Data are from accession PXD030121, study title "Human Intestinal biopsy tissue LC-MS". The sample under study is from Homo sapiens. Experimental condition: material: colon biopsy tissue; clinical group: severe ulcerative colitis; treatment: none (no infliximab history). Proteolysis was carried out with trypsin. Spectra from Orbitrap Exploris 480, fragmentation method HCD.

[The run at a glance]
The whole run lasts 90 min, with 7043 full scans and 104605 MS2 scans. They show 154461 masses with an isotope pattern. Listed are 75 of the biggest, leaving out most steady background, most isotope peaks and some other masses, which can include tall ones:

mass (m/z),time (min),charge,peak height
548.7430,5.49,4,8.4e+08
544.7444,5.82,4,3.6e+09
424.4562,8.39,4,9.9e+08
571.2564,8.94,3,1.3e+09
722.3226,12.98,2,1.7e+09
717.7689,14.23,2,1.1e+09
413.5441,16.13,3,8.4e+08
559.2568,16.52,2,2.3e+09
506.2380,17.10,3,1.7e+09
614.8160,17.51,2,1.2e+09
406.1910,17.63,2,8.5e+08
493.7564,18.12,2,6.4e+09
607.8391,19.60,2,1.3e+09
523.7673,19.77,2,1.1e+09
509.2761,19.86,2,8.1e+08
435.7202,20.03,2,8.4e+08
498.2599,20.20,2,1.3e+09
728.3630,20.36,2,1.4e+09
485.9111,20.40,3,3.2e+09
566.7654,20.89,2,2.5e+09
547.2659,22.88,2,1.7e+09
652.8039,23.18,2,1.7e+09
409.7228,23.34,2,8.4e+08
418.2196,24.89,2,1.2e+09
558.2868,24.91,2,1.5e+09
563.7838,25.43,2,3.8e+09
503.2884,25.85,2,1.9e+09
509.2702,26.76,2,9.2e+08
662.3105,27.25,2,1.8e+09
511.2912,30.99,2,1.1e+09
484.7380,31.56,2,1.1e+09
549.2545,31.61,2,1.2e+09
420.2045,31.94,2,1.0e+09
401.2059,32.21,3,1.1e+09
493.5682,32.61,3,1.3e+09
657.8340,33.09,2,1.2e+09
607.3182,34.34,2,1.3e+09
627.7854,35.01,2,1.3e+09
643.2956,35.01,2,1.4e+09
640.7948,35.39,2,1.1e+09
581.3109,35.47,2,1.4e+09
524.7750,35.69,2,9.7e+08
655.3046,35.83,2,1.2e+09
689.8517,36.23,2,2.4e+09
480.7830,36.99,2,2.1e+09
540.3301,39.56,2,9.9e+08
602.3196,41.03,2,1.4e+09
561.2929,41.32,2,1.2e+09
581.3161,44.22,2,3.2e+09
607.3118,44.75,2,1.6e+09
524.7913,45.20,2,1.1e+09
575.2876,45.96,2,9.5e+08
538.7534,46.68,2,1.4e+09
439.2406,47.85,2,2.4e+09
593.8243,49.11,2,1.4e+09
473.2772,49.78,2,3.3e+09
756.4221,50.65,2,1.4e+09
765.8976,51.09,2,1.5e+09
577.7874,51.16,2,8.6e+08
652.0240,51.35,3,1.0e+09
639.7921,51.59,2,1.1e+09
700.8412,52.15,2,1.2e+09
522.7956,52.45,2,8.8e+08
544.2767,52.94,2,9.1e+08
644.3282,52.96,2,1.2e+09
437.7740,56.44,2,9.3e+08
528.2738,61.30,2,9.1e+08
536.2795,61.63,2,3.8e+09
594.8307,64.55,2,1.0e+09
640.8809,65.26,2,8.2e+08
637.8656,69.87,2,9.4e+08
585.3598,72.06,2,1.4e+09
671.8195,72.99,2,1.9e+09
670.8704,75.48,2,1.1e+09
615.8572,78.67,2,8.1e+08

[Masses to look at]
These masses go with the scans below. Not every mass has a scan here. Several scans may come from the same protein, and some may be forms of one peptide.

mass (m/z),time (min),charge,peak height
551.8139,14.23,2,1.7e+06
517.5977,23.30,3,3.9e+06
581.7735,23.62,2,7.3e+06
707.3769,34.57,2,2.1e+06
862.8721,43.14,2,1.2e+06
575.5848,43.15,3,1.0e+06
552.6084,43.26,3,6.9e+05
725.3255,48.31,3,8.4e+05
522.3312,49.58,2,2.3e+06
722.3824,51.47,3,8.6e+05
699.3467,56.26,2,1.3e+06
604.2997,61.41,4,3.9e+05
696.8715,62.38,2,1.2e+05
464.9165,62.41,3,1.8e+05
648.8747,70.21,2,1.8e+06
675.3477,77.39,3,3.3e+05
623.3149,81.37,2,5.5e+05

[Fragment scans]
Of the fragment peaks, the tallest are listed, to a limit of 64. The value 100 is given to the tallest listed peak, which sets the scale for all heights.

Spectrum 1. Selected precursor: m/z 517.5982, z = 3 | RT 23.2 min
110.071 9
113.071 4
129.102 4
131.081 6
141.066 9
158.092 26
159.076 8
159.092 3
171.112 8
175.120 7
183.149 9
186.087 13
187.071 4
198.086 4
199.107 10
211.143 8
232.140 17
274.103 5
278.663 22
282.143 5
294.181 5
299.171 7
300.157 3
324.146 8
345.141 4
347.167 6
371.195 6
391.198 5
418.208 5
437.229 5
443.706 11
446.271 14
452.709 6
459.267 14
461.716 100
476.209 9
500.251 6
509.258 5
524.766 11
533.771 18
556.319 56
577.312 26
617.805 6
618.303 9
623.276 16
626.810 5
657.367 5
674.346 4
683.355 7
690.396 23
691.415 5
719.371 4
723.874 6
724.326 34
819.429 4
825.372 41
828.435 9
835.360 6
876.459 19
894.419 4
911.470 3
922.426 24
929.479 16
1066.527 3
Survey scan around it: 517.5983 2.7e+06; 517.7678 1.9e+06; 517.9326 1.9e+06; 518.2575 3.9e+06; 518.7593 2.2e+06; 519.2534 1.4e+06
Fragment annotation: y1 = 175.120, y4 = 459.267, y5 = 556.319, y5^2 = 278.663, y6 = 657.367, y8 = 828.435, y9 = 929.479, y10^2 = 533.771, y11^2 = 626.810, y11^3 = 418.208, y12^2 = 683.355, b2 = 186.087, b3 = 299.171, b8 = 894.419, y9-H2O = 911.470, y10-H2O^2 = 524.766, y11-H2O^2 = 617.805, y11-NH3^2 = 618.303, y12-H2O^2 = 674.346, b3-NH3 = 282.143, a2 = 158.092, LWH internal = 437.229, Imm-H = 110.071, Imm-W = 159.092
Top candidate: NALWHTGNTPGQVR
P(correct): 0.99
Protein: Thrombospondin-1 (THBS1, P07996) (or a close relative)
Probable co-eluting peptide: ASGELMTVAR/2 at m/z 517.77, with b2 = 159.076, b4 = 345.141, y4 = 446.271, y5 = 577.312, y6 = 690.396, y8 = 876.459

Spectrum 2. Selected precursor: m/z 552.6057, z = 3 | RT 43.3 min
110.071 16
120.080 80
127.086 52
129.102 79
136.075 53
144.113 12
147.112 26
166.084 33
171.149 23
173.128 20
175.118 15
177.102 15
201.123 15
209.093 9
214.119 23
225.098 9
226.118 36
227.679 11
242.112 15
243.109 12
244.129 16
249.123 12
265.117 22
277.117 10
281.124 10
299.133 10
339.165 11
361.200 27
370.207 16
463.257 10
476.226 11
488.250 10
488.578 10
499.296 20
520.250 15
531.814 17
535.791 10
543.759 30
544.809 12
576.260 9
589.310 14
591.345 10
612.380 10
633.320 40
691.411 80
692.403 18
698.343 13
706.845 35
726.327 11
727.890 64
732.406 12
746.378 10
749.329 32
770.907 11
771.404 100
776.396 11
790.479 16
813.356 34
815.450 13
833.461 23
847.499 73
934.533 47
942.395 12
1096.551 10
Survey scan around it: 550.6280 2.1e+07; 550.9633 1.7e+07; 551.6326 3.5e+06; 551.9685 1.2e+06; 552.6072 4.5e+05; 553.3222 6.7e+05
Fragment annotation: y1 = 166.084, y4 = 463.257, y5 = 591.345, y7 = 815.450, y11^2 = 633.320, y12^2 = 706.845, y13^2 = 770.907, b2 = 244.129, b4 = 520.250, y12-NH3^2 = 698.343, b2-H2O = 226.118, Imm-H = 110.071, Imm-F = 120.080
Top candidate: DKFESSFSHKPSLF
P(correct): 0.99
Protein: Ubiquitin-like modifier-activating enzyme 6 (UBA6, A0AVT1)

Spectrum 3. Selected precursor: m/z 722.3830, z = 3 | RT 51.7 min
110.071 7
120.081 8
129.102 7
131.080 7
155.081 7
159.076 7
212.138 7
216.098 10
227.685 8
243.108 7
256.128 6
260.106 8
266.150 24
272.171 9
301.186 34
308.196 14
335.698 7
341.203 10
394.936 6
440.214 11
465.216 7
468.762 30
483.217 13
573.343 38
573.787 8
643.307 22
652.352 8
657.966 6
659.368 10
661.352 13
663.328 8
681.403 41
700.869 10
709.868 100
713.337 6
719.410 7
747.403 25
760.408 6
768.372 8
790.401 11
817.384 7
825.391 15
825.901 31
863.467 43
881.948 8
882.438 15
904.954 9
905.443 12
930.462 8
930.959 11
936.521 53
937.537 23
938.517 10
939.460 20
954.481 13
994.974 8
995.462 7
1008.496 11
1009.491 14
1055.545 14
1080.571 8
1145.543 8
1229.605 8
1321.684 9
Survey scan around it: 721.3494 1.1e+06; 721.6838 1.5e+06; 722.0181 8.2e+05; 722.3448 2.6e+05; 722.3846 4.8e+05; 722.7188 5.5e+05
Fragment annotation: y2 = 272.171, y6 = 681.403, y6^2 = 341.203, y9 = 936.521, y9^2 = 468.762, y11 = 1080.571, y14 = 1321.684, y14^2 = 661.352, y15^2 = 709.868, y18^2 = 863.467, b5 = 440.214, b8 = 747.403, b14 = 1229.605, y14-H2O^2 = 652.352, y15-H2O^2 = 700.869, y20-H2O^2 = 938.517, a8 = 719.410, GT-CO internal = 131.080, PG internal = 155.081, GT internal = 159.076, PGT internal = 256.128, PPA internal = 266.150, PPL internal = 308.196, PPGSGS internal = 483.217
Top candidate: SSPPAPPLPPGSGSPGTPQALPR
P(correct): 0.90
Protein: SH3 domain-binding protein 1 (SH3BP1, Q9Y3L3)

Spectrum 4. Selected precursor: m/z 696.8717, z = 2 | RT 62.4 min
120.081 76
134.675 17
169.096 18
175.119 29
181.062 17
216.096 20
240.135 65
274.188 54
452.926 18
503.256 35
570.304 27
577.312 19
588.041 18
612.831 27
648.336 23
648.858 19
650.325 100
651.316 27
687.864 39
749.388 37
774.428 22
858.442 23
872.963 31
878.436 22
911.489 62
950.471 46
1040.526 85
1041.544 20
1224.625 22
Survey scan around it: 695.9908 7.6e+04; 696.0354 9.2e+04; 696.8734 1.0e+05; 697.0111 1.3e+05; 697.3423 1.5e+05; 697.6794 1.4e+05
Fragment annotation: y1 = 175.119, y6 = 774.428, y7 = 911.489, y8 = 1040.526, y9^2 = 577.312, y10 = 1224.625, y10^2 = 612.831, y11^2 = 648.336, b2 = 169.096, b3 = 240.135, parent-H2O^2 = 687.864
Top candidate: PAAIEHTIQWAR
P(correct): 0.99
Protein: Ubiquitin-like modifier-activating enzyme 6 (UBA6, A0AVT1)

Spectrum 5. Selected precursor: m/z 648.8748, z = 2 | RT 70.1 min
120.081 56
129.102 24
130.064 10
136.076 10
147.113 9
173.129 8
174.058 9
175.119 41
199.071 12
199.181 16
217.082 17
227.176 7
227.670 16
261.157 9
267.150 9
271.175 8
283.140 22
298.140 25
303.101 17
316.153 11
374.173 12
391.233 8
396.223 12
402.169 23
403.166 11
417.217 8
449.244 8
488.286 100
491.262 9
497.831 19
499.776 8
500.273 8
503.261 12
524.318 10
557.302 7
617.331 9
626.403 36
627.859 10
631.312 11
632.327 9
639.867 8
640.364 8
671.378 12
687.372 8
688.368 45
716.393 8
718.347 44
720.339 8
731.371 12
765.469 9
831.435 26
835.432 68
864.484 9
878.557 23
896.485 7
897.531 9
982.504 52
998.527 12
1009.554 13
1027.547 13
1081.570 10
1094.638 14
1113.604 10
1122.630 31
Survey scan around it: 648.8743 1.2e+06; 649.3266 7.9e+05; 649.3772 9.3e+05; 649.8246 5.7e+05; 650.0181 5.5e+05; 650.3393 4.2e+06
Fragment annotation: y1 = 175.119, y5 = 626.403, y8^2 = 497.831, b1 = 174.058, b2 = 303.101, b3 = 402.169, b8 = 1009.554, b9 = 1122.630, y2-NH3 = 271.175, y6-NH3 = 765.469, y7-NH3 = 878.557, a3 = 374.173, a9 = 1094.638, parent-H2O^2 = 639.867, parent-NH3^2 = 640.364
Top candidate: [Acetyl]-MEVLRPQLIR
P(correct): 0.80
Also possible: anything else - 0.20
Protein: Activating signal cointegrator 1 complex subunit 1 (ASCC1, Q8N9N2), if the peptide is right

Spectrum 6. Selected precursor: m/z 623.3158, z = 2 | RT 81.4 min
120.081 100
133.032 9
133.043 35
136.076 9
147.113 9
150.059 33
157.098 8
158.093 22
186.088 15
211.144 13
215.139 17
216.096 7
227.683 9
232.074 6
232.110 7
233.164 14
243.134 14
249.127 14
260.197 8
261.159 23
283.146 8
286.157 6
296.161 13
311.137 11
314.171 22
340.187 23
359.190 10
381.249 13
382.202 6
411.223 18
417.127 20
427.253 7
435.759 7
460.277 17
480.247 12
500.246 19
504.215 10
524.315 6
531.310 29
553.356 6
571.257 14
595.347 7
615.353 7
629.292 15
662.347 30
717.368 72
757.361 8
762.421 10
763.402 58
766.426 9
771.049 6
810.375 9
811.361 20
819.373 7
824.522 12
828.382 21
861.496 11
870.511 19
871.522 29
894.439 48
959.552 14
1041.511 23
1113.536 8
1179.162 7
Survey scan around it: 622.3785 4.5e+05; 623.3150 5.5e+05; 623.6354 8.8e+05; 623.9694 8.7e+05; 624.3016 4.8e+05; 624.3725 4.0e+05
Fragment annotation: y1 = 150.059, y2 = 249.127, y7 = 819.373, b2 = 243.134, b3 = 314.171, b4 = 427.253, b3-H2O = 296.161, a2 = 215.139, Imm-C(cam) = 133.043
Top candidate: EIALPIEAC[Carbamidomethyl]VM
P(correct): 0.90
Protein: SH3 domain-binding protein 1 (SH3BP1, Q9Y3L3) (or a close relative)

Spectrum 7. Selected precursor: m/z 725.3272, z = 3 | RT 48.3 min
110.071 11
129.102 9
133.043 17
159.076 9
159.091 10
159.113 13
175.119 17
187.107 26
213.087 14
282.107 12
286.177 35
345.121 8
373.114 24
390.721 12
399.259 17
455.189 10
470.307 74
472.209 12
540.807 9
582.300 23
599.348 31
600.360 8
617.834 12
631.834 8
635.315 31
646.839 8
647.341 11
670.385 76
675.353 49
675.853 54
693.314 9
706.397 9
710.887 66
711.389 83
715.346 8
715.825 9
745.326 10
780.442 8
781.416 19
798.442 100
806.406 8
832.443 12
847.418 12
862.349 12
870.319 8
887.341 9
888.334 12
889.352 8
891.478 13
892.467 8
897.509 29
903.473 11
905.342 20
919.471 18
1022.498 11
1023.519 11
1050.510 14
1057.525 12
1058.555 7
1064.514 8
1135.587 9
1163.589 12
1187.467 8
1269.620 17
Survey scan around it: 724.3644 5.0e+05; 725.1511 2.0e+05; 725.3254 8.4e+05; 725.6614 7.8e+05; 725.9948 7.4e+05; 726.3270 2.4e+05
Fragment annotation: y1 = 175.119, y4 = 470.307, y5 = 599.348, y6 = 670.385, y7 = 798.442, y8 = 897.509, y11 = 1269.620, y11^2 = 635.315, b5 = 472.209, b7 = 745.326, b8 = 905.342, y7-H2O = 780.442, y7-NH3 = 781.416, y7-H2O^2 = 390.721, b5-NH3 = 455.189, b8-H2O = 887.341, b8-NH3 = 888.334, a2 = 159.076, PD internal = 213.087, C[Carbamidomethyl]PD internal = 373.114, Imm-C(cam) = 133.043, Imm-W = 159.091
Top candidate: DAGGK[Carbamyl]SWC[Carbamidomethyl]PDC[Carbamidomethyl]VQAEPVVR
P(correct): 0.85
Also possible: anything else - 0.15
Protein: Thioredoxin domain-containing protein 17 (TXNDC17, Q9BRA2)

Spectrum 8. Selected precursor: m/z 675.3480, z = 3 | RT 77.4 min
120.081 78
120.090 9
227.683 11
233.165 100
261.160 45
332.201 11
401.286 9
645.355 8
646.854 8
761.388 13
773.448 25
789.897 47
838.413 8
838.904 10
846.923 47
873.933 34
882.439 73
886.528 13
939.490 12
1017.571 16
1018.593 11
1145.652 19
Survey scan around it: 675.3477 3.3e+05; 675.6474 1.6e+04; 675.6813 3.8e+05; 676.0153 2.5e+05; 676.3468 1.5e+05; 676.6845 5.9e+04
Fragment annotation: y3 = 401.286, y5 = 645.355, y6 = 773.448, y7 = 886.528, y8 = 1017.571, y10^2 = 646.854, y13^2 = 761.388, y14^2 = 789.897, y15^2 = 846.923, y16^2 = 882.439, b2 = 261.160, b3 = 332.201, y15-NH3^2 = 838.413, y16-NH3^2 = 873.933, a2 = 233.165, Imm-F = 120.081
Top candidate: FLANGGDGFQMIKDELLR
P(correct): 0.99
Protein: 5'-nucleotidase (NT5E, P21589)

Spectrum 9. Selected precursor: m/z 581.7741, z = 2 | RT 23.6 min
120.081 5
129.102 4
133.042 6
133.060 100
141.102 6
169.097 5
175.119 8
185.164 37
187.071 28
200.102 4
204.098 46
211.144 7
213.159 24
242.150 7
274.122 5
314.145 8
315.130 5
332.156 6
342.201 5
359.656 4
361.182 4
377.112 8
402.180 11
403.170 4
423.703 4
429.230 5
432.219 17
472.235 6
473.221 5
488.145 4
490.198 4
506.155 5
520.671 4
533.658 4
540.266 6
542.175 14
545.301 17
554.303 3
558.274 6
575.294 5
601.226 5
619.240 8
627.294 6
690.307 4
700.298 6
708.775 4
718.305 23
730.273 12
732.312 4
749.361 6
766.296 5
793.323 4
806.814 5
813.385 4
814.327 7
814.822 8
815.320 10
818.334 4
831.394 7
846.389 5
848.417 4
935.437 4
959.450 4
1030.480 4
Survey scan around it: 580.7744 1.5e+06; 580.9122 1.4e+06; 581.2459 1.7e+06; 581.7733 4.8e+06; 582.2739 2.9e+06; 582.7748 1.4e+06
Fragment annotation: y1 = 133.060, y2 = 204.098, y3 = 332.156, b2 = 213.159, b3 = 342.201, b4 = 429.230, b5 = 558.274, b6 = 718.305, b7 = 831.394, b8 = 959.450, b9 = 1030.480, y2-NH3 = 187.071, y3-H2O = 314.145, y3-NH3 = 315.130, b5-H2O = 540.266, b6-H2O = 700.298, b7-H2O = 813.385, a2 = 185.164, a6 = 690.307, QA internal = 200.102, LQ internal = 242.150, C[Carbamidomethyl]L internal = 274.122, SEC[Carbamidomethyl] internal = 377.112, C[Carbamidomethyl]LQ internal = 402.180, SEC[Carbamidomethyl]L internal = 490.198, ESEC[Carbamidomethyl] internal = 506.155, Imm-C(cam) = 133.042
Top candidate: LVESEC[Carbamidomethyl]LQAN
P(correct): 0.99
Protein: Thioredoxin domain-containing protein 17 (TXNDC17, Q9BRA2)

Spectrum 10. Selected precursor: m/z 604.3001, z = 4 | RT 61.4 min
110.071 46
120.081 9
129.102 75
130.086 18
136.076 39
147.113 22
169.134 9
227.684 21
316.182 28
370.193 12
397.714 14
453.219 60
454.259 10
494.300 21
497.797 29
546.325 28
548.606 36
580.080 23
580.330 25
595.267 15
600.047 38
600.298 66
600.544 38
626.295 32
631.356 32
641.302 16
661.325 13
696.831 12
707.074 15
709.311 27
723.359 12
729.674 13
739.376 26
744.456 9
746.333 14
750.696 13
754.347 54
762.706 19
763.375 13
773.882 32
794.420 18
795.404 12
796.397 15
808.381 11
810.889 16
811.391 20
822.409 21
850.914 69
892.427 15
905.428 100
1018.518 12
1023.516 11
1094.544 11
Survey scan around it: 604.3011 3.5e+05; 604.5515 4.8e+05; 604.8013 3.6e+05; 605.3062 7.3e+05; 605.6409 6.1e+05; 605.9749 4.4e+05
Fragment annotation: y1 = 147.113, y4 = 494.300, y5 = 631.356, y5^2 = 316.182, y6 = 794.420, y6^2 = 397.714, y7^2 = 454.259, y17^3 = 729.674, y18^3 = 762.706, b10^2 = 661.325, b11^2 = 696.831, b12^2 = 754.347, b13^2 = 810.889, b14^2 = 892.427, y1-H2O = 129.102, y1-NH3 = 130.086, parent-NH3^4 = 600.047, Imm-H = 110.071, Imm-F = 120.081, Imm-Y = 136.076, parent-NH3^4 iso1 = 600.298, parent-NH3^4 iso2 = 600.544, b13^2 iso1 = 811.391
Top candidate: KVEQC[Carbamidomethyl]RDEYLADLYHFVTK
P(correct): 0.99
Protein: SH3 domain-binding protein 1 (SH3BP1, Q9Y3L3) (or a close relative)

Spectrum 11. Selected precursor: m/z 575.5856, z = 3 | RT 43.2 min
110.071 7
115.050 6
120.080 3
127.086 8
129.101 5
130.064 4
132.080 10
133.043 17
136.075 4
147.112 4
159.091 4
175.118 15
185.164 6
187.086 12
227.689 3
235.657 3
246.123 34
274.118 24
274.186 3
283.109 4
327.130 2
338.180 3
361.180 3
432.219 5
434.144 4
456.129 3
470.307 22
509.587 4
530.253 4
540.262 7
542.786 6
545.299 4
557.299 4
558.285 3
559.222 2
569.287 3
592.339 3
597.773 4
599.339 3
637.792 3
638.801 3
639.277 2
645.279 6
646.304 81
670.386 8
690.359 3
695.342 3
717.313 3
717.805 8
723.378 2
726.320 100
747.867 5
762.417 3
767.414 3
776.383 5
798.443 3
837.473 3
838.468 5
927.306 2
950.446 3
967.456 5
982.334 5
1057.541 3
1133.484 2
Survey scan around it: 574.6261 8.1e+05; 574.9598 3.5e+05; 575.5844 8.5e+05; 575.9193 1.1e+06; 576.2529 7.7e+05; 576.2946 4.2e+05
Against scan 7, this peptide measures about 449.22 Da lighter. The peaks in common include scan 7's y1, y4, y6 and y7.
Fragment annotation: y1 = 175.118, y2 = 274.186, y4 = 470.307, y4^2 = 235.657, y6 = 670.386, y7 = 798.443, y9 = 1057.541, y10^2 = 597.773, y11^2 = 646.304, y12^2 = 726.320, b2 = 274.118, b3 = 434.144, b7 = 927.306, y11-NH3^2 = 637.792, y12-H2O^2 = 717.313, y12-NH3^2 = 717.805, a2 = 246.123, Imm-C(cam) = 133.043, Imm-W = 159.091
Top candidate: SWC[Carbamidomethyl]PDC[Carbamidomethyl]VQAEPVVR plus a sodium ion in place of a proton (+21.982 Da), site not determined
P(correct): 0.90
Protein: Thioredoxin domain-containing protein 17 (TXNDC17, Q9BRA2)

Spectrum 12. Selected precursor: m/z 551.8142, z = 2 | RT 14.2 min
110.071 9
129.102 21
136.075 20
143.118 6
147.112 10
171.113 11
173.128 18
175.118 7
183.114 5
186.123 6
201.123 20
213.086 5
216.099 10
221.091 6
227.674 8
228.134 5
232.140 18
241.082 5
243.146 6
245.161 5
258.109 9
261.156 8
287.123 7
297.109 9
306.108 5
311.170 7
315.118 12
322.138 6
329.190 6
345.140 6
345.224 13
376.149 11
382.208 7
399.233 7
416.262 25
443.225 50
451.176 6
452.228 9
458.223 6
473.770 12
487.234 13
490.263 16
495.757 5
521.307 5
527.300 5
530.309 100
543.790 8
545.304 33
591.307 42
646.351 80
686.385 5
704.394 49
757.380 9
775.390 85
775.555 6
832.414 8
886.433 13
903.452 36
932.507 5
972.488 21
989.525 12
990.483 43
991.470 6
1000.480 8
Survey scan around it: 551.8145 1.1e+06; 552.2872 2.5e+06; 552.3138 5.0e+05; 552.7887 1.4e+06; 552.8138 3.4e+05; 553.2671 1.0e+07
Fragment annotation: y1 = 147.112, y2 = 261.156, y5 = 490.263, y6 = 591.307, y7 = 704.394, y9 = 932.507, y10 = 989.525, b2 = 171.113, b3 = 228.134, b4 = 399.233, y1-H2O = 129.102, y2-H2O = 243.146, y7-H2O = 686.385, b4-NH3 = 382.208, a2 = 143.118
Top candidate: LGGK[Carbamyl]LTGTANK
P(correct): 0.90
Protein: Poly [ADP-ribose] polymerase 1 (PARP1, P09874)

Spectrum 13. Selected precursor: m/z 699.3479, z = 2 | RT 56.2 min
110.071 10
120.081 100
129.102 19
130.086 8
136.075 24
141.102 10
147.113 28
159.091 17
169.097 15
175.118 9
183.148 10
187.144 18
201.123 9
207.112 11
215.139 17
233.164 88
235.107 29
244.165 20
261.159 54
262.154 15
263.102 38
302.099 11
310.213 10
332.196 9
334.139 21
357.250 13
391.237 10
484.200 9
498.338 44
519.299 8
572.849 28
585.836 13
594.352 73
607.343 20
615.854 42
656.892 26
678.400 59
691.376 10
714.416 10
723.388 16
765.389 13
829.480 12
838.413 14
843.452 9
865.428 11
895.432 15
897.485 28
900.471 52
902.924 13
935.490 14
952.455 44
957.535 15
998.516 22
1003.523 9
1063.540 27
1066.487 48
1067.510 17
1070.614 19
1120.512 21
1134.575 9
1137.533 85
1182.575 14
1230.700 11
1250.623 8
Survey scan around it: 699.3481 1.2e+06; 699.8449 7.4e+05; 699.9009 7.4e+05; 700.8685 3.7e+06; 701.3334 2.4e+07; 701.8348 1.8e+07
Compared with scan 8, this peptide measures about 626.34 Da lighter. Recurring here: scan 8's b2 and b3. Moved by the same mass: scan 8's y6 to 147.113 (y1 here), y8 to 391.237 (y3 here).
Fragment annotation: y1 = 147.113, y3 = 391.237, y4 = 519.299, y6 = 723.388, y7 = 838.413, y8 = 895.432, y9 = 952.455, y10 = 1066.487, y11 = 1137.533, y12 = 1250.623, b2 = 261.159, b3 = 332.196, y1-H2O = 129.102, y1-NH3 = 130.086, y11-NH3 = 1120.512, a2 = 233.164, Imm-F = 120.081
Top candidate: FLANGGDGFQMIK
P(correct): 0.99
Protein: 5'-nucleotidase (NT5E, P21589)

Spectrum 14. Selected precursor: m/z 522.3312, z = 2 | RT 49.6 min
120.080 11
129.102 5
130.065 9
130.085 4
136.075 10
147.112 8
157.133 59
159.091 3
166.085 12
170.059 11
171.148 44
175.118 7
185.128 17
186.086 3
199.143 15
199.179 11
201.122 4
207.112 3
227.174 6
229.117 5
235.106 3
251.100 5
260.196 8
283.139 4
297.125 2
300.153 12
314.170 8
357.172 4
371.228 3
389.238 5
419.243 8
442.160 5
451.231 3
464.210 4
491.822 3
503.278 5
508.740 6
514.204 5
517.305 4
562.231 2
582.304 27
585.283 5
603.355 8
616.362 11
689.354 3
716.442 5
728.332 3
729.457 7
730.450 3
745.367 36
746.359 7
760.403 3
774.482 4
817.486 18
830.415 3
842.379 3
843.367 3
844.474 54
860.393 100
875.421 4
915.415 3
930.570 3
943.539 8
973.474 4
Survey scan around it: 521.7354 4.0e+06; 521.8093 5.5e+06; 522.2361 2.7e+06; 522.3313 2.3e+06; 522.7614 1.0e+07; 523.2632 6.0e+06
Fragment annotation: y1 = 175.118, y5 = 603.355, y6 = 716.442, y7 = 817.486, y8 = 930.570, b2 = 227.174, a2 = 199.179
Top candidate: ILTLGK[Carbamyl]LSR
P(correct): 0.35
Also possible: anything else - 0.65
Protein: Poly [ADP-ribose] polymerase 1 (PARP1, P09874), if the peptide is right

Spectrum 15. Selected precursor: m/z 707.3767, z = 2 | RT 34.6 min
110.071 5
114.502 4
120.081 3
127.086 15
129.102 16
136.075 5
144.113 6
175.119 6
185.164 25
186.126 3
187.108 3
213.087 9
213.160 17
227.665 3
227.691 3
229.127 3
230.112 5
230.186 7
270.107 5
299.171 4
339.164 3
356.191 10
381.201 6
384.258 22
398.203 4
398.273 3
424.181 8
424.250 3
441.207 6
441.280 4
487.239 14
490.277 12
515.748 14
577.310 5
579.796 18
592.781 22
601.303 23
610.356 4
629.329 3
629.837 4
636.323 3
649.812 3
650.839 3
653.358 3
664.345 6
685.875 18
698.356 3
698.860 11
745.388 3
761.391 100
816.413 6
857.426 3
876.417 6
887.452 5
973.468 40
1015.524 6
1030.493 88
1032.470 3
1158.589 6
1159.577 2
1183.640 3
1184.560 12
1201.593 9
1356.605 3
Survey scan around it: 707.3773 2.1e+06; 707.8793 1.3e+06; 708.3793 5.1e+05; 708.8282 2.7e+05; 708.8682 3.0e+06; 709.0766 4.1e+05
Fragment annotation: y1 = 175.119, y4 = 490.277, y5 = 577.310, y6 = 664.345, y7 = 761.391, y7^2 = 381.201, y8 = 876.417, y9 = 973.468, y9^2 = 487.239, y10 = 1030.493, y10^2 = 515.748, y11 = 1201.593, y11^2 = 601.303, y12^2 = 650.839, b2 = 213.160, b3 = 384.258, b4 = 441.280, b6 = 653.358, y11-NH3 = 1184.560, y11-NH3^2 = 592.781, b4-NH3 = 424.250, b6-NH3 = 636.323, a2 = 185.164, parent-NH3^2 = 698.860, PD internal = 213.087, GPD internal = 270.107, K[Carbamyl]GPD internal = 441.207, Imm-F = 120.081
Top candidate: LVK[Carbamyl]GPDPSSPAFR
P(correct): 0.90
Protein: Thrombospondin-1 (THBS1, P07996)

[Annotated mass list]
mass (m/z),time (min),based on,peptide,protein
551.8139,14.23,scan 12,LGGK[Carbamyl]LTGTANK,PARP1
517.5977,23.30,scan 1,NALWHTGNTPGQVR,THBS1 (or a close relative)
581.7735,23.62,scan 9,LVESEC[Carbamidomethyl]LQAN,TXNDC17
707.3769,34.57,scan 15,LVK[Carbamyl]GPDPSSPAFR,THBS1
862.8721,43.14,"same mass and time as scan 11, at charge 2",SWC[Carbamidomethyl]PDC[Carbamidomethyl]VQAEPVVR with a sodium ion in place of a proton (+21.982 Da) (unlocalised),TXNDC17
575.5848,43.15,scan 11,"SWC[Carbamidomethyl]PDC[Carbamidomethyl]VQAEPVVR, carrying a sodium ion in place of a proton (+21.982 Da) at an undetermined site",TXNDC17
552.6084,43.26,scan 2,DKFESSFSHKPSLF,UBA6
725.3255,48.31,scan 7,DAGGK[Carbamyl]SWC[Carbamidomethyl]PDC[Carbamidomethyl]VQAEPVVR,TXNDC17
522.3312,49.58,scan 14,ILTLGK[Carbamyl]LSR (only a guess),"PARP1, if the peptide is right"
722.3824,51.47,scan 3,SSPPAPPLPPGSGSPGTPQALPR,SH3BP1
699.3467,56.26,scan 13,FLANGGDGFQMIK,NT5E
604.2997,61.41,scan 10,KVEQC[Carbamidomethyl]RDEYLADLYHFVTK,SH3BP1 (or a close relative)
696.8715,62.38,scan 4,PAAIEHTIQWAR,UBA6
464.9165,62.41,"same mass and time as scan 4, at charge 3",PAAIEHTIQWAR,UBA6
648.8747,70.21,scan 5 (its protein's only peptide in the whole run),[Acetyl]-MEVLRPQLIR (uncertain),"ASCC1, if the peptide is right (rests on one peptide)"
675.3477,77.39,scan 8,FLANGGDGFQMIKDELLR,NT5E
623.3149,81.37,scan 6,EIALPIEAC[Carbamidomethyl]VM,SH3BP1 (or a close relative)

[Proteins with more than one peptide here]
- Scans 1 and 15: 2 peptides of Thrombospondin-1 (THBS1, P07996). These scans cover residues 48-60 and 1078-1091 of its 1170 residues. 1 of the peptides could also come from a close relative.
- Scans 2 and 4: 2 peptides of Ubiquitin-like modifier-activating enzyme 6 (UBA6, A0AVT1). These scans cover residues 631-656 of its 1052 residues.
- Scans 3, 6 and 10: 3 peptides of SH3 domain-binding protein 1 (SH3BP1, Q9Y3L3). These scans cover residues 201-219, 288-298 and 585-607 of its 701 residues. 2 of the peptides could also come from a close relative.
- Scans 7, 9 and 11: 3 peptides of Thioredoxin domain-containing protein 17 (TXNDC17, Q9BRA2). These scans cover residues 36-54 and 105-114 of its 123 residues.
- Scans 8 and 13: 2 peptides of 5'-nucleotidase (NT5E, P21589). These scans cover residues 500-517 of its 574 residues.